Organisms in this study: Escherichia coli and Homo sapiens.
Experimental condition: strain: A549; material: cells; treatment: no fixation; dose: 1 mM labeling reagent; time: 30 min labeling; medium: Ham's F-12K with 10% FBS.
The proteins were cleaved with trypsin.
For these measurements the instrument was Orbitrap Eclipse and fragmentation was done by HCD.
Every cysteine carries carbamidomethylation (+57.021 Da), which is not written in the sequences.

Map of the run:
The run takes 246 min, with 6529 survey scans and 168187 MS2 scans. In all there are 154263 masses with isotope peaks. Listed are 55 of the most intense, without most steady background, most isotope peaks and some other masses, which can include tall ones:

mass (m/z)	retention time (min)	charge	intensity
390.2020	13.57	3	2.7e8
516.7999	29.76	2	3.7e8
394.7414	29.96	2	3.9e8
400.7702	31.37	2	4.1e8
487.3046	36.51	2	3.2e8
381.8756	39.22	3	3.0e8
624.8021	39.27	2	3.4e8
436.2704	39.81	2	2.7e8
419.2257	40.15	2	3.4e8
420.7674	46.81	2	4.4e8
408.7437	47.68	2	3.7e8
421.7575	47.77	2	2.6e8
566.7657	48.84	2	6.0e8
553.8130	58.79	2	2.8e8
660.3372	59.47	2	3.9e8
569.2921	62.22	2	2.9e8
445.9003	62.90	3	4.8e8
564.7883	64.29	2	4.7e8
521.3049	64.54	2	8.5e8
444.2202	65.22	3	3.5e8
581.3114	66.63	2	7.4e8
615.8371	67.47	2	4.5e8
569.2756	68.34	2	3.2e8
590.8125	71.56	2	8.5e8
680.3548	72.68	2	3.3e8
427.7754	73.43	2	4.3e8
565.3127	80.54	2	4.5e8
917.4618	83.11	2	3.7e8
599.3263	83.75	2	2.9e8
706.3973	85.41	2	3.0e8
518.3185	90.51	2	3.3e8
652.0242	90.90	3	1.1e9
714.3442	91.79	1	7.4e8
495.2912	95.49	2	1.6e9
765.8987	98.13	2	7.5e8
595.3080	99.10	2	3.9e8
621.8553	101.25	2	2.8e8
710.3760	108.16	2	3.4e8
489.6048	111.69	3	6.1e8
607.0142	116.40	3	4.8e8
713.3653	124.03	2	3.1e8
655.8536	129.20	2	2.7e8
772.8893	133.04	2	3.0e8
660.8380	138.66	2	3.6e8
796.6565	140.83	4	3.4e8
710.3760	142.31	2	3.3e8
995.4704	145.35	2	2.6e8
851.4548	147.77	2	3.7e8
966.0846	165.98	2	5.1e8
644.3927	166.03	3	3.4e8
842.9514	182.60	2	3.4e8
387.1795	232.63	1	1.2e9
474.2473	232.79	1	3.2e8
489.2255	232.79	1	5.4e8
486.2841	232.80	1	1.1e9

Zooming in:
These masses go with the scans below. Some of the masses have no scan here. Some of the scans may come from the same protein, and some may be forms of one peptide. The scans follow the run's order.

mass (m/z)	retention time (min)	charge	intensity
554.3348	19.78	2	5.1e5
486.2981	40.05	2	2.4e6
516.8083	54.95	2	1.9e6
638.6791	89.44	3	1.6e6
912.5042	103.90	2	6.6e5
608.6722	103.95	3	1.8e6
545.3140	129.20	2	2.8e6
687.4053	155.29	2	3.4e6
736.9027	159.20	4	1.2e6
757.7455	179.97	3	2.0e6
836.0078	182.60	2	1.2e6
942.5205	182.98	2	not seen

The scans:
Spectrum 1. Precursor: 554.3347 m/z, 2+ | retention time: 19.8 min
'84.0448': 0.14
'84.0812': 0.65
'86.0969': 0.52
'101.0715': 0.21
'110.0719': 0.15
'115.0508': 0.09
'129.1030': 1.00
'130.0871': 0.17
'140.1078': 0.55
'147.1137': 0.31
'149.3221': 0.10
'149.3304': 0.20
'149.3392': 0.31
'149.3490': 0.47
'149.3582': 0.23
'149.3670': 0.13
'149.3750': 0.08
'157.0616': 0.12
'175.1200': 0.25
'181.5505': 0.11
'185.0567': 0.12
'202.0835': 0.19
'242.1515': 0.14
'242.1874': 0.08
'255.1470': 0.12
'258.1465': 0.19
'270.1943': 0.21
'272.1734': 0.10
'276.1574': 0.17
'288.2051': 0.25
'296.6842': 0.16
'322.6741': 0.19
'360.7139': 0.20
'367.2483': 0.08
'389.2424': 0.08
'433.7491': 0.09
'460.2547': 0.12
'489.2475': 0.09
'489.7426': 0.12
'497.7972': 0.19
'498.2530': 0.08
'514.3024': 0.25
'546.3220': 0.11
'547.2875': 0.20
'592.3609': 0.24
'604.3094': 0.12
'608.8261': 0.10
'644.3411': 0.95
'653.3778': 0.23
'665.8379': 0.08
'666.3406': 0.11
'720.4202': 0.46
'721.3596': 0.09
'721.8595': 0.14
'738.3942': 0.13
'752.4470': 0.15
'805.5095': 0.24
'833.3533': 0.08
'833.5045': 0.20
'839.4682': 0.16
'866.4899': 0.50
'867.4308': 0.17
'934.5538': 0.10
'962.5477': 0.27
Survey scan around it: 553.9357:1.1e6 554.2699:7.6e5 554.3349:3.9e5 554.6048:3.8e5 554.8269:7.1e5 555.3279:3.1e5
Sequence: IKNVVHELR
Estimated confidence: 0.98
From: Cytoplasmic dynein 1 heavy chain 1 (DYNC1H1, Q14204)
Fragment annotation: {"84.0812": "immonium K-NH3", "86.0969": "immonium L/I", "866.4899": "y7", "175.1200": "y1", "288.2051": "y2", "653.3778": "y5", "497.7972": "y8^2", "110.0719": "immonium H", "752.4470": "y6", "84.0448": "immonium E-H2O", "433.7491": "y7^2", "242.1874": "b2"}
Likely interfering peptide: RLPPQQIEK (2+, m/z 554.83): y1 147.1137, b2 270.1943, y2 276.1574, b3 367.2483, y3 389.2424, b5 592.3609, b6 720.4202, b7 833.5045, y7 839.4682, b8 962.5477

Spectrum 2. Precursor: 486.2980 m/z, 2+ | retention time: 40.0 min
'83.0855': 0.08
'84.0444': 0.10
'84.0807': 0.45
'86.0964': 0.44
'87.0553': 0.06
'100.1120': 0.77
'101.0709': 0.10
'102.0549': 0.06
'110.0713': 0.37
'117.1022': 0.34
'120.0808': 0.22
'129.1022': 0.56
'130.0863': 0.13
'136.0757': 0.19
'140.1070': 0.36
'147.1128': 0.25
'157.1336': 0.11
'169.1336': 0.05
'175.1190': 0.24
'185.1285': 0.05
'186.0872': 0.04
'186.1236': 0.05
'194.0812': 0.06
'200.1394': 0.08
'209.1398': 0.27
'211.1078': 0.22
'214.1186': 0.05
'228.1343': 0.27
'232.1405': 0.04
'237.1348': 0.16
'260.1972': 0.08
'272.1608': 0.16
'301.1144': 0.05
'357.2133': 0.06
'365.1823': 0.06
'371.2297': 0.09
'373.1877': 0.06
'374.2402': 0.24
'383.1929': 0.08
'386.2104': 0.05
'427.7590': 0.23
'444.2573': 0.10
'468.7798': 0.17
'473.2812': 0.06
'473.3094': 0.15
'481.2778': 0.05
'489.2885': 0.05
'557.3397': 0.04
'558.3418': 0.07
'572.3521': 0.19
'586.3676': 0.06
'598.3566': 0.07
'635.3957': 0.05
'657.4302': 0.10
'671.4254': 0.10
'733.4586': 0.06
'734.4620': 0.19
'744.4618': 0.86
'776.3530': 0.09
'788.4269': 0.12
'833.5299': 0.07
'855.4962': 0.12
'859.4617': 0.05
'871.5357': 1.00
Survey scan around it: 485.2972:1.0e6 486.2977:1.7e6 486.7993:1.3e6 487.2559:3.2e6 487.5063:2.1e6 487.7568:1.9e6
Sequence: VQSK[+56.0262]VNLK
Estimated confidence: 0.90
From: Cytoplasmic dynein 1 heavy chain 1 (DYNC1H1, Q14204)
Fragment annotation: {"744.4618": "y6", "129.1022": "y1-H2O", "84.0807": "immonium K-NH3", "86.0964": "immonium L/I", "228.1343": "b2", "147.1128": "y1", "374.2402": "y3", "427.7590": "y7-H2O^2", "211.1078": "b2-NH3", "473.3094": "y4", "130.0863": "y1-NH3", "855.4962": "y7-NH3", "657.4302": "y5", "84.0444": "immonium Q-NH3", "101.0709": "immonium Q", "371.2297": "internal SK[+56.0262]V", "200.1394": "a2", "260.1972": "y2", "598.3566": "b5", "357.2133": "y3-NH3", "87.0553": "immonium N", "481.2778": "b4-H2O"}

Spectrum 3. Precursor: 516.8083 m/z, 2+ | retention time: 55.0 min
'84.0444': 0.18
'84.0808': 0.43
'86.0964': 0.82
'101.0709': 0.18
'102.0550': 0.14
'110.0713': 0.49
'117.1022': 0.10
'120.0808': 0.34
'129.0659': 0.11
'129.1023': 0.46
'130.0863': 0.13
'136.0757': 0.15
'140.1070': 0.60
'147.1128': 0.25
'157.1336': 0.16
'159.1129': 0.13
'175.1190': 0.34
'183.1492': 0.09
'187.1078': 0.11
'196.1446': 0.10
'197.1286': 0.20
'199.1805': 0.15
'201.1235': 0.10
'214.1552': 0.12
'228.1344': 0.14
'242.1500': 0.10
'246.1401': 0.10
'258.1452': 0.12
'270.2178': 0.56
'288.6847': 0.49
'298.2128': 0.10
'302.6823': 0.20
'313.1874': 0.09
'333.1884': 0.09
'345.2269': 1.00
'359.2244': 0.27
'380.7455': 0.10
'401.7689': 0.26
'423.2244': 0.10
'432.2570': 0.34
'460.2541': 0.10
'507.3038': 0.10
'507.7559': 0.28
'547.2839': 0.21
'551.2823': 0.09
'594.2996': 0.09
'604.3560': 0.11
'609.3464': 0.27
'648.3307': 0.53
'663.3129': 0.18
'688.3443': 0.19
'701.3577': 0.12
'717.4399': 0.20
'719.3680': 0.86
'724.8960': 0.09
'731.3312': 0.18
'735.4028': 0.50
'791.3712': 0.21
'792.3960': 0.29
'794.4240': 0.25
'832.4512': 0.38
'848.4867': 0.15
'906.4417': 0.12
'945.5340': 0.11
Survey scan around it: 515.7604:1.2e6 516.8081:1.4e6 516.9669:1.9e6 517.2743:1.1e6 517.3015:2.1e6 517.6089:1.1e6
Sequence: K[+56.0262]IK[+56.0262]QFEK
Estimated confidence: 0.75
From: Cytoplasmic dynein 1 heavy chain 1 (DYNC1H1, Q14204), if the peptide is right
Fragment annotation: {"86.0964": "immonium L/I", "270.2178": "a2", "735.4028": "y5", "129.1023": "y1-H2O", "84.0808": "immonium K-NH3", "120.0808": "immonium F", "147.1128": "y1", "101.0709": "immonium Q", "84.0444": "immonium E-H2O", "157.1336": "a1", "848.4867": "y6", "102.0550": "immonium E", "130.0863": "y1-NH3", "258.1452": "y2-H2O", "460.2541": "internal K[+56.0262]QF", "423.2244": "y3", "298.2128": "b2", "551.2823": "y4"}

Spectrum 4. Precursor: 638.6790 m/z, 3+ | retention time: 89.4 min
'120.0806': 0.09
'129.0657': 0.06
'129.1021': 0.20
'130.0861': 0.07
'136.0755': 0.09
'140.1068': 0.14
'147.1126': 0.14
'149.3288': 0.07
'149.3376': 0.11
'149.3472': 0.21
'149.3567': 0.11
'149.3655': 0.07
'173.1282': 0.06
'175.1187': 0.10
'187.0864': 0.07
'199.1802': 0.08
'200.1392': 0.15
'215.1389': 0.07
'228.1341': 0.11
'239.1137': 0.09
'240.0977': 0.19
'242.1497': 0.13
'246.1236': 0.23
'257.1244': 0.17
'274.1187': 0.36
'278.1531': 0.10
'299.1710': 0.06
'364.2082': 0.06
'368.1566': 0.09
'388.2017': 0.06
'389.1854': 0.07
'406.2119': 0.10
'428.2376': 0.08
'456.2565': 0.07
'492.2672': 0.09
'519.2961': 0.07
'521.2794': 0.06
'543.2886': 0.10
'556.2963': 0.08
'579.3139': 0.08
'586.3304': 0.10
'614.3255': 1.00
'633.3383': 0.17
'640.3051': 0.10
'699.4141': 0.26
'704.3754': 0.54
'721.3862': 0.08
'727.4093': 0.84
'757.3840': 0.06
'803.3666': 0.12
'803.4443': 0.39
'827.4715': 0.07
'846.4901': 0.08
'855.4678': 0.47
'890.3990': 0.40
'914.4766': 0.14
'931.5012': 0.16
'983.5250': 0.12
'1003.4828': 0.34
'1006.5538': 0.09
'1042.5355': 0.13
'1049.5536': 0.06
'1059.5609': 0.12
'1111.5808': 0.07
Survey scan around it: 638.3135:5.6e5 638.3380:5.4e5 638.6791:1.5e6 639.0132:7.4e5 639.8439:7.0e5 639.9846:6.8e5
Sequence: RK[+56.0262]DSAIQQQVANLQMK
Estimated confidence: 0.90
From: Cytoplasmic dynein 1 heavy chain 1 (DYNC1H1, Q14204)
Fragment annotation: {"614.3255": "b5", "727.4093": "b6", "704.3754": "y6", "855.4678": "b7", "803.4443": "y7", "699.4141": "a6", "129.1021": "y1-H2O", "633.3383": "y5", "257.1244": "internal QQ", "931.5012": "y8", "200.1392": "internal QV-CO", "147.1126": "y1", "914.4766": "y8-NH3", "1042.5355": "y9-NH3", "242.1497": "internal IQ", "1059.5609": "y9", "983.5250": "b8", "228.1341": "internal QV", "406.2119": "y3", "586.3304": "a5", "543.2886": "b4", "278.1531": "y2", "492.2672": "b8^2", "428.2376": "b7^2", "556.2963": "b9^2", "1111.5808": "b9", "519.2961": "y4", "389.1854": "y3-NH3", "456.2565": "b3", "130.0861": "y1-NH3", "827.4715": "a7", "388.2017": "y3-H2O", "364.2082": "b6^2", "299.1710": "internal QVA"}

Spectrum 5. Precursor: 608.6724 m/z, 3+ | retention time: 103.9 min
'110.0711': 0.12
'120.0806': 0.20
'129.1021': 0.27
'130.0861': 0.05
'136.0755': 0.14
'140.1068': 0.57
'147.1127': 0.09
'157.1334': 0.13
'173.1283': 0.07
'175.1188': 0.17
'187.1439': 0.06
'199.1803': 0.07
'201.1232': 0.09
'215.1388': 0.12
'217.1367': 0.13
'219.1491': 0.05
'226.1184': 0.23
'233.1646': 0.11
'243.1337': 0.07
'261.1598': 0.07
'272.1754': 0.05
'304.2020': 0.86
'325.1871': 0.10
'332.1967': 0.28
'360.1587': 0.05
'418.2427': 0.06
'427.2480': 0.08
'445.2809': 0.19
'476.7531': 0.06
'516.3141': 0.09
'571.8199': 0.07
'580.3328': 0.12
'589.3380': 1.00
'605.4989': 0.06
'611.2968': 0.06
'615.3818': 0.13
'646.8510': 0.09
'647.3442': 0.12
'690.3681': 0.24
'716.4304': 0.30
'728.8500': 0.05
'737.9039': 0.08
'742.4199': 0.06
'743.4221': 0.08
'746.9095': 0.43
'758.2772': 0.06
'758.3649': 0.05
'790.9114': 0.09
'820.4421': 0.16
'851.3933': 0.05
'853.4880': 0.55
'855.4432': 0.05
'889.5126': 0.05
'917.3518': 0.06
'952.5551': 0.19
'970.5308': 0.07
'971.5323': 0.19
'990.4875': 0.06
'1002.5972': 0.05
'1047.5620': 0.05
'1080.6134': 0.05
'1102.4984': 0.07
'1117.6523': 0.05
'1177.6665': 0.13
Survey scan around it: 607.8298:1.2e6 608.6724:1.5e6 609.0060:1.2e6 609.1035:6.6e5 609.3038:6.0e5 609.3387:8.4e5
Sequence: K[+56.0262]FLSDPQVHTVLVER
Estimated confidence: 0.85
From: Cytoplasmic dynein 1 heavy chain 1 (DYNC1H1, Q14204)
Fragment annotation: {"589.3380": "y10^2", "304.2020": "a2", "853.4880": "y7", "746.9095": "y13^2", "716.4304": "y6", "332.1967": "b2", "690.3681": "y12^2", "226.1184": "internal PQ", "120.0806": "immonium F", "952.5551": "y8", "445.2809": "b3", "175.1188": "y1", "820.4421": "y14^2", "157.1334": "a1", "615.3818": "y5", "1177.6665": "y10", "110.0711": "immonium H", "580.3328": "y10-H2O^2", "647.3442": "b5", "233.1646": "internal FL-CO", "325.1871": "internal PQV", "516.3141": "y4", "646.8510": "y11^2", "201.1232": "internal LS", "737.9039": "y13-H2O^2", "427.2480": "y7^2", "173.1283": "internal LS-CO", "261.1598": "internal FL", "418.2427": "y7-H2O^2", "1080.6134": "y9"}

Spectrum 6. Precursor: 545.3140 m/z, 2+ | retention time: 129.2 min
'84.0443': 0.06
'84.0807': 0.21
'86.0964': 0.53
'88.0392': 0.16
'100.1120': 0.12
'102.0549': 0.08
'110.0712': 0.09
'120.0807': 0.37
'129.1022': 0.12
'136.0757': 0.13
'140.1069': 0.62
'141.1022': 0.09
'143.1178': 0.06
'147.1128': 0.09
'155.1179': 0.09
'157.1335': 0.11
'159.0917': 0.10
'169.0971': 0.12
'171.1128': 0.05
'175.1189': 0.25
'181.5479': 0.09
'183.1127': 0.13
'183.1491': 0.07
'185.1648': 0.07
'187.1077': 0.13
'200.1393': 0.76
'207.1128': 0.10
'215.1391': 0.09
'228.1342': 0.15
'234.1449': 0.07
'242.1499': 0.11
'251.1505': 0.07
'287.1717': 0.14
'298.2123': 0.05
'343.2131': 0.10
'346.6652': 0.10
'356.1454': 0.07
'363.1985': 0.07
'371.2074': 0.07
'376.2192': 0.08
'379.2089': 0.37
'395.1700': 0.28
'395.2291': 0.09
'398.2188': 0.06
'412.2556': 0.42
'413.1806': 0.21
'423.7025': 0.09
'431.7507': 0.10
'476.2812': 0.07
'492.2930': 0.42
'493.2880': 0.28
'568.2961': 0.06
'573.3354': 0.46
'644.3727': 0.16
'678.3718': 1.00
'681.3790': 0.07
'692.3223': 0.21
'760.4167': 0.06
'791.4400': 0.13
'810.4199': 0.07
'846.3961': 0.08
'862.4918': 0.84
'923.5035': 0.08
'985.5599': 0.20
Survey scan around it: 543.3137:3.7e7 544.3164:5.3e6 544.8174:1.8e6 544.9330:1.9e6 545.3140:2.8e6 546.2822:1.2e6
Sequence: NLK[+56.0262]WLGFR
Estimated confidence: 0.90
From: Cytoplasmic dynein 1 heavy chain 1 (DYNC1H1, Q14204)
Fragment annotation: {"678.3718": "y5", "862.4918": "y6", "200.1393": "a2", "86.0964": "immonium L/I", "412.2556": "b3", "492.2930": "y4", "120.0807": "immonium F", "379.2089": "y3", "175.1189": "y1", "228.1342": "b2", "431.7507": "y6^2", "343.2131": "internal K[+56.0262]W-CO", "159.0917": "immonium W", "395.2291": "b3-NH3", "371.2074": "internal K[+56.0262]W", "143.1178": "internal LG-CO", "171.1128": "internal LG", "298.2123": "internal LK[+56.0262]"}

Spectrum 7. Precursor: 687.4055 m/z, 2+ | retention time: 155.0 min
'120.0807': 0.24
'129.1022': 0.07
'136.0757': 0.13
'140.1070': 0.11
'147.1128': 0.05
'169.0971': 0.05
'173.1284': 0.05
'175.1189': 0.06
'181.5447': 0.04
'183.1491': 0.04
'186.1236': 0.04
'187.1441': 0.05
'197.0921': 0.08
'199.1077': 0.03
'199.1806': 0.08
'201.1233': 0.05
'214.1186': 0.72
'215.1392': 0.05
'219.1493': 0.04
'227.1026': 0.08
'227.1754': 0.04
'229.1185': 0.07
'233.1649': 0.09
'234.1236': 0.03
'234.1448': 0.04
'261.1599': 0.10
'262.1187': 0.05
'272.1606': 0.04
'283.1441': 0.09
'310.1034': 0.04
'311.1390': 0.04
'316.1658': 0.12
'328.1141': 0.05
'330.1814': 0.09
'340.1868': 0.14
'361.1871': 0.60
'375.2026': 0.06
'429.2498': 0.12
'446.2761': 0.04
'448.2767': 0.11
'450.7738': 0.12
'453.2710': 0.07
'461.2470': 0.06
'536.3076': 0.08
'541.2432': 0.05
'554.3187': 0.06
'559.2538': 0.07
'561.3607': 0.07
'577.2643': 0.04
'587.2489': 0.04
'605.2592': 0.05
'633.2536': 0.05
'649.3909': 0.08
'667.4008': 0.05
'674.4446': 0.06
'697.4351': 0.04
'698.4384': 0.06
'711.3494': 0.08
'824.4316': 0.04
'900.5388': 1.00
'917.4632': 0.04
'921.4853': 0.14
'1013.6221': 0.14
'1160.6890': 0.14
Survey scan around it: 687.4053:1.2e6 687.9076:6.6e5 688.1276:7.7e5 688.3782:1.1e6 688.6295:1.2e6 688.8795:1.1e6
Sequence: VNFLPEIITLSK
Estimated confidence: 0.99
From: Cytoplasmic dynein 1 heavy chain 1 (DYNC1H1, Q14204)
Fragment annotation: {"900.5388": "y8", "214.1186": "b2", "361.1871": "b3", "120.0807": "immonium F", "1160.6890": "y10", "1013.6221": "y9", "340.1868": "internal LPE", "450.7738": "y8^2", "448.2767": "y4", "261.1599": "internal FL", "233.1649": "internal FL-CO", "227.1026": "internal PE", "199.1806": "internal II-CO", "197.0921": "b2-NH3", "453.2710": "internal LPEI", "129.1022": "y1-H2O", "561.3607": "y5", "375.2026": "internal NFL", "674.4446": "y6", "554.3187": "internal PEIIT", "262.1187": "internal NF", "215.1392": "internal IT", "201.1233": "internal LS", "147.1128": "y1", "187.1441": "internal IT-CO", "667.4008": "internal PEIITL", "173.1284": "internal LS-CO", "227.1754": "internal II", "186.1236": "a2", "234.1448": "y2", "234.1236": "internal NF-CO", "199.1077": "internal PE-CO"}

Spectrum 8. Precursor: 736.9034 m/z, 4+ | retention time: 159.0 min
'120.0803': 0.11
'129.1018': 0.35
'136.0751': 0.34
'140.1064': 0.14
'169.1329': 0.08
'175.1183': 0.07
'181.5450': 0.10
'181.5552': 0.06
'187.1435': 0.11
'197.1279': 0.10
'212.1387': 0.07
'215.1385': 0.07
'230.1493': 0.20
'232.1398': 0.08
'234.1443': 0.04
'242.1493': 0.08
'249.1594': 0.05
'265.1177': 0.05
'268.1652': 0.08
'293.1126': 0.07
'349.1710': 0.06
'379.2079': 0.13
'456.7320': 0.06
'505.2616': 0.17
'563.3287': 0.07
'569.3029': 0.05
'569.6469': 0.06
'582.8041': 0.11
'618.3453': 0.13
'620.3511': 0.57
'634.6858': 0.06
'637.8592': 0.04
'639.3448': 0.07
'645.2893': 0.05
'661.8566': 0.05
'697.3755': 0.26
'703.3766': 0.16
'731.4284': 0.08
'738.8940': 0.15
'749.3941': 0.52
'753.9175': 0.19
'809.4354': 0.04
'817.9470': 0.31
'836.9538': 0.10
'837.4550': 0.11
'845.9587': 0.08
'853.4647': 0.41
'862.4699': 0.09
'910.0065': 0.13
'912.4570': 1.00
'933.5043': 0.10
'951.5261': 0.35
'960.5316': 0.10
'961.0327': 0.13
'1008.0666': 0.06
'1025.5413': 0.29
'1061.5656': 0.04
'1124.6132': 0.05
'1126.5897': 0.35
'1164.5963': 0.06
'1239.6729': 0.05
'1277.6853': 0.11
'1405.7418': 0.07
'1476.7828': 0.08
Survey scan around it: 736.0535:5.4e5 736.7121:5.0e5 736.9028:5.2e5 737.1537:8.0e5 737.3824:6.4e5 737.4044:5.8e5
Sequence: TKPVTGNLRPEEALQALTIYEGK[+56.0262]FGR
Estimated confidence: 0.90
From: Cytoplasmic dynein 1 heavy chain 1 (DYNC1H1, Q14204)
Fragment annotation: {"912.4570": "y7", "620.3511": "y5", "749.3941": "y6", "853.4647": "b16^2", "1126.5897": "y9", "951.5261": "b18-H2O^2", "136.0751": "immonium Y", "817.9470": "b15^2", "1025.5413": "y8", "697.3755": "b13^2", "230.1493": "b2", "753.9175": "b14^2", "961.0327": "b18^2 iso1", "379.2079": "y3", "910.0065": "b17^2", "187.1435": "internal LT-CO", "120.0803": "immonium F", "197.1279": "internal PV", "960.5316": "b18^2", "232.1398": "y2", "242.1493": "internal LQ", "169.1329": "internal PV-CO", "215.1385": "internal LT", "293.1126": "internal YE", "563.3287": "y4", "175.1183": "y1", "212.1387": "b2-H2O", "456.7320": "y7^2", "1008.0666": "b19-H2O^2", "661.8566": "b12^2", "1239.6729": "y10", "265.1177": "internal YE-CO", "809.4354": "b15-NH3^2"}

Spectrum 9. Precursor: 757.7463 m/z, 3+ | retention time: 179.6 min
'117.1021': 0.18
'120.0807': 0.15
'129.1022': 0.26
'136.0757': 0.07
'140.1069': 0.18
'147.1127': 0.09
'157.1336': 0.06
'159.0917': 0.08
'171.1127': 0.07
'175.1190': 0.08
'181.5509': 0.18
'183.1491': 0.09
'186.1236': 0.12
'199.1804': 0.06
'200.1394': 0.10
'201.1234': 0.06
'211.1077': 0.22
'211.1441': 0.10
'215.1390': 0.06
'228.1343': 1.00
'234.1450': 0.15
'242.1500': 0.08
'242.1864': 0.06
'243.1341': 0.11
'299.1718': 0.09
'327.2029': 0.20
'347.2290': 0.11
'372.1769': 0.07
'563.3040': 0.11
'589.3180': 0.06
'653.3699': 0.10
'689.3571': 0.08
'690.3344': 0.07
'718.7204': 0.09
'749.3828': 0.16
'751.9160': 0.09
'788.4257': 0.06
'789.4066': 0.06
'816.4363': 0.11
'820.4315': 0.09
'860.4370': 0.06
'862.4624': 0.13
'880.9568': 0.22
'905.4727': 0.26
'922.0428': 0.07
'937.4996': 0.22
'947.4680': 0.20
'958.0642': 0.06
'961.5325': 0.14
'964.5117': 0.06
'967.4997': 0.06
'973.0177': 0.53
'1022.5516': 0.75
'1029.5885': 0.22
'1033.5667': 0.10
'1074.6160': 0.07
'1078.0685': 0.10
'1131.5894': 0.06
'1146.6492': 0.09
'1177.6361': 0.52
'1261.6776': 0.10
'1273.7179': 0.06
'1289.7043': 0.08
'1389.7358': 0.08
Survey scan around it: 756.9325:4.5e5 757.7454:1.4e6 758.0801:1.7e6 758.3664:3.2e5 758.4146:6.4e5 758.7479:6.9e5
Sequence: VQVALEELQDLKGVWSELSK
Estimated confidence: 0.99
From: Cytoplasmic dynein 1 heavy chain 1 (DYNC1H1, Q14204)
Fragment annotation: {"228.1343": "b2", "1022.5516": "y18^2", "973.0177": "y17^2", "129.1022": "y1-H2O", "905.4727": "y8", "937.4996": "y16^2", "211.1077": "b2-NH3", "880.9568": "y15^2", "327.2029": "b3", "749.3828": "y6", "234.1450": "y2", "186.1236": "internal KG", "347.2290": "y3", "816.4363": "y14^2", "563.3040": "y5", "243.1341": "internal LE", "1261.6776": "y11", "1033.5667": "y9", "1078.0685": "y19-NH3^2", "200.1394": "a2", "751.9160": "y13^2", "1146.6492": "y10", "299.1718": "internal QVA", "147.1127": "y1", "159.0917": "immonium W", "1389.7358": "y12", "242.1500": "internal LQ", "372.1769": "internal LEE", "171.1127": "internal VA", "201.1234": "internal LS", "215.1390": "internal LE-CO", "242.1864": "internal LK", "964.5117": "y17-NH3^2"}

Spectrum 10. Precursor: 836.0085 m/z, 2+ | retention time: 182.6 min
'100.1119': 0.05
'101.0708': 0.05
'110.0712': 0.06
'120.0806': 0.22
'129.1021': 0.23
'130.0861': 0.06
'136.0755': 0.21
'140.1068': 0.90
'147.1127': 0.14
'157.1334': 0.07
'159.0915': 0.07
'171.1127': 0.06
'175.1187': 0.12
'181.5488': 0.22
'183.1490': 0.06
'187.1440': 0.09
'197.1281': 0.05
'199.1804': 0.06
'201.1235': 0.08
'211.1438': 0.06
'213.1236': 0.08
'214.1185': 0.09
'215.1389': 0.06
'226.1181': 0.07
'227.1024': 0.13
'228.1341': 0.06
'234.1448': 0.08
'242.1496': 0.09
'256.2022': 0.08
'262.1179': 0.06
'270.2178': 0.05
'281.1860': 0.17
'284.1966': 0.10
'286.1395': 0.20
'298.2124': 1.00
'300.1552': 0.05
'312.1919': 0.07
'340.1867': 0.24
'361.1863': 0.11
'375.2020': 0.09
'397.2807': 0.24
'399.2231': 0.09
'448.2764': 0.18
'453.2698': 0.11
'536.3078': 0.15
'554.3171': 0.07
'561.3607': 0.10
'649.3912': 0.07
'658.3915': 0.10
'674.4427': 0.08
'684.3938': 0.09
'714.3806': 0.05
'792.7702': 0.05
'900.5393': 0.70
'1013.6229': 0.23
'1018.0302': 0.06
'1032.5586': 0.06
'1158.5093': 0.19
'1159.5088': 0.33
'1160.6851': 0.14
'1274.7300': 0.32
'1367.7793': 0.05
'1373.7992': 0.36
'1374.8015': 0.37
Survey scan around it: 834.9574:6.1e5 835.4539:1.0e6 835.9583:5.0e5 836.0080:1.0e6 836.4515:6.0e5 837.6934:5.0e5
Relative to scan 7, this peptide measures about 297.21 Da heavier. The peaks in common include that scan's y1, y2, y4, y5, y6, y8, y9 and y10. Shifted by that mass: that scan's b3 to 658.3915 (b5 here).
Sequence: LK[+56.0262]VNFLPEIITLSK
Estimated confidence: 0.90
From: Cytoplasmic dynein 1 heavy chain 1 (DYNC1H1, Q14204)
Fragment annotation: {"298.2124": "b2", "900.5393": "y8", "1374.8015": "y12 iso1", "1373.7992": "y12", "1274.7300": "y11", "397.2807": "b3", "340.1867": "internal LPE", "129.1021": "y1-H2O", "1013.6229": "y9", "120.0806": "immonium F", "448.2764": "y4", "281.1860": "b2-NH3", "1160.6851": "y10", "147.1127": "y1", "227.1024": "internal PE", "361.1863": "internal VNF", "453.2698": "internal LPEI", "658.3915": "b5", "561.3607": "y5", "284.1966": "internal K[+56.0262]V", "375.2020": "internal NFL", "187.1440": "internal IT-CO", "214.1185": "internal VN", "201.1235": "internal LS", "234.1448": "y2", "674.4427": "y6", "256.2022": "internal K[+56.0262]V-CO", "554.3171": "internal PEIIT", "130.0861": "y1-NH3", "183.1490": "internal LP-CO", "262.1179": "internal NF", "211.1438": "internal LP", "215.1389": "internal IT", "197.1281": "internal IT-H2O", "270.2178": "a2"}

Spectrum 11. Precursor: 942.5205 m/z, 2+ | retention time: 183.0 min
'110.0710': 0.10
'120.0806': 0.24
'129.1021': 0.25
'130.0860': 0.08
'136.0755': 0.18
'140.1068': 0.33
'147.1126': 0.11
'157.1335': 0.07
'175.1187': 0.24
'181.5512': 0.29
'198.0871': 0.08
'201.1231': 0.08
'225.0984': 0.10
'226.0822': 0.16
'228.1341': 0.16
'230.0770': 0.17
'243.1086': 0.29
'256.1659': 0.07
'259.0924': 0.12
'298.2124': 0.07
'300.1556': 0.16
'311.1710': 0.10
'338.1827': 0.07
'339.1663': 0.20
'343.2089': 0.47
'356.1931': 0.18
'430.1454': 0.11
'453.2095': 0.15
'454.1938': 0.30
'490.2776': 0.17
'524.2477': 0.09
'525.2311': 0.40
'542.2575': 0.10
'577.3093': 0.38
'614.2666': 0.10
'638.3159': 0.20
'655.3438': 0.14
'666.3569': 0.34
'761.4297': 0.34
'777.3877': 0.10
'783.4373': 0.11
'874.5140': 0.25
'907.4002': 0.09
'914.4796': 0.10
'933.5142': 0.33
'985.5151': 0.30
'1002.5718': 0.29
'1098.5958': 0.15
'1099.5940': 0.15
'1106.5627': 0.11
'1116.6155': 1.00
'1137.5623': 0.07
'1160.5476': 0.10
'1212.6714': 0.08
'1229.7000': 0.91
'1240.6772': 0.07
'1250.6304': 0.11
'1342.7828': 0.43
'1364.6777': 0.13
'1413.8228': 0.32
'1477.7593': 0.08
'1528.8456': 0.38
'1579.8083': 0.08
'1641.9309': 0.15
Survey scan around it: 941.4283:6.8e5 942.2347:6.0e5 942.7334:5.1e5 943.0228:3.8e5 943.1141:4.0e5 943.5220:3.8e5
Sequence: QNLDALLNQLK[+56.0262]SFPAR
Estimated confidence: 0.90
From: Cytoplasmic dynein 1 heavy chain 1 (DYNC1H1, Q14204)
Fragment annotation: {"1116.6155": "y9", "1229.7000": "y10", "343.2089": "y3", "1342.7828": "y11", "525.2311": "b5-NH3", "577.3093": "y5", "1528.8456": "y13", "761.4297": "y6", "933.5142": "precursor-H2O^2", "1413.8228": "y12", "454.1938": "b4-NH3", "1002.5718": "y8", "243.1086": "b2", "874.5140": "y7", "120.0806": "immonium F", "175.1187": "y1", "339.1663": "b3-NH3", "638.3159": "b6-NH3", "356.1931": "b3", "490.2776": "y4", "300.1556": "internal LDA", "228.1341": "internal NL", "226.0822": "b2-NH3", "1641.9309": "y14", "1099.5940": "y9-NH3", "453.2095": "b4-H2O", "1098.5958": "y9-H2O", "655.3438": "b6", "225.0984": "b2-H2O", "542.2575": "b5", "524.2477": "b5-H2O", "1212.6714": "y10-NH3", "298.2124": "internal LK[+56.0262]", "338.1827": "b3-H2O"}

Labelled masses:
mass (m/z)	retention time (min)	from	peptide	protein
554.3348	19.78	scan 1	IKNVVHELR	DYNC1H1
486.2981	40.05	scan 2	VQSK[+56.0262]VNLK	DYNC1H1
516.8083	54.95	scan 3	K[+56.0262]IK[+56.0262]QFEK (uncertain)	DYNC1H1, if the peptide is right
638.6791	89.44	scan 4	RK[+56.0262]DSAIQQQVANLQMK	DYNC1H1
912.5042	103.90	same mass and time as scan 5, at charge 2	K[+56.0262]FLSDPQVHTVLVER	DYNC1H1
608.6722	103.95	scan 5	K[+56.0262]FLSDPQVHTVLVER	DYNC1H1
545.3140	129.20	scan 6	NLK[+56.0262]WLGFR	DYNC1H1
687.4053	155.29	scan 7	VNFLPEIITLSK	DYNC1H1
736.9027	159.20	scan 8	TKPVTGNLRPEEALQALTIYEGK[+56.0262]FGR	DYNC1H1
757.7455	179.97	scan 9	VQVALEELQDLKGVWSELSK	DYNC1H1
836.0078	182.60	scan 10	LK[+56.0262]VNFLPEIITLSK	DYNC1H1
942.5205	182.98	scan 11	QNLDALLNQLK[+56.0262]SFPAR	DYNC1H1

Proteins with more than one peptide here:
- Scans 1, 2, 4, 5, 6, 7, 8, 9, 10 and 11: 10 peptides of Cytoplasmic dynein 1 heavy chain 1 (DYNC1H1, Q14204). These scans cover residues 67-81, 735-748, 752-759, 955-963, 1112-1119, 1227-1242, 1264-1289, 1319-1338 and 1361-1376 of its 4646 residues. Scan 3 may belong here too.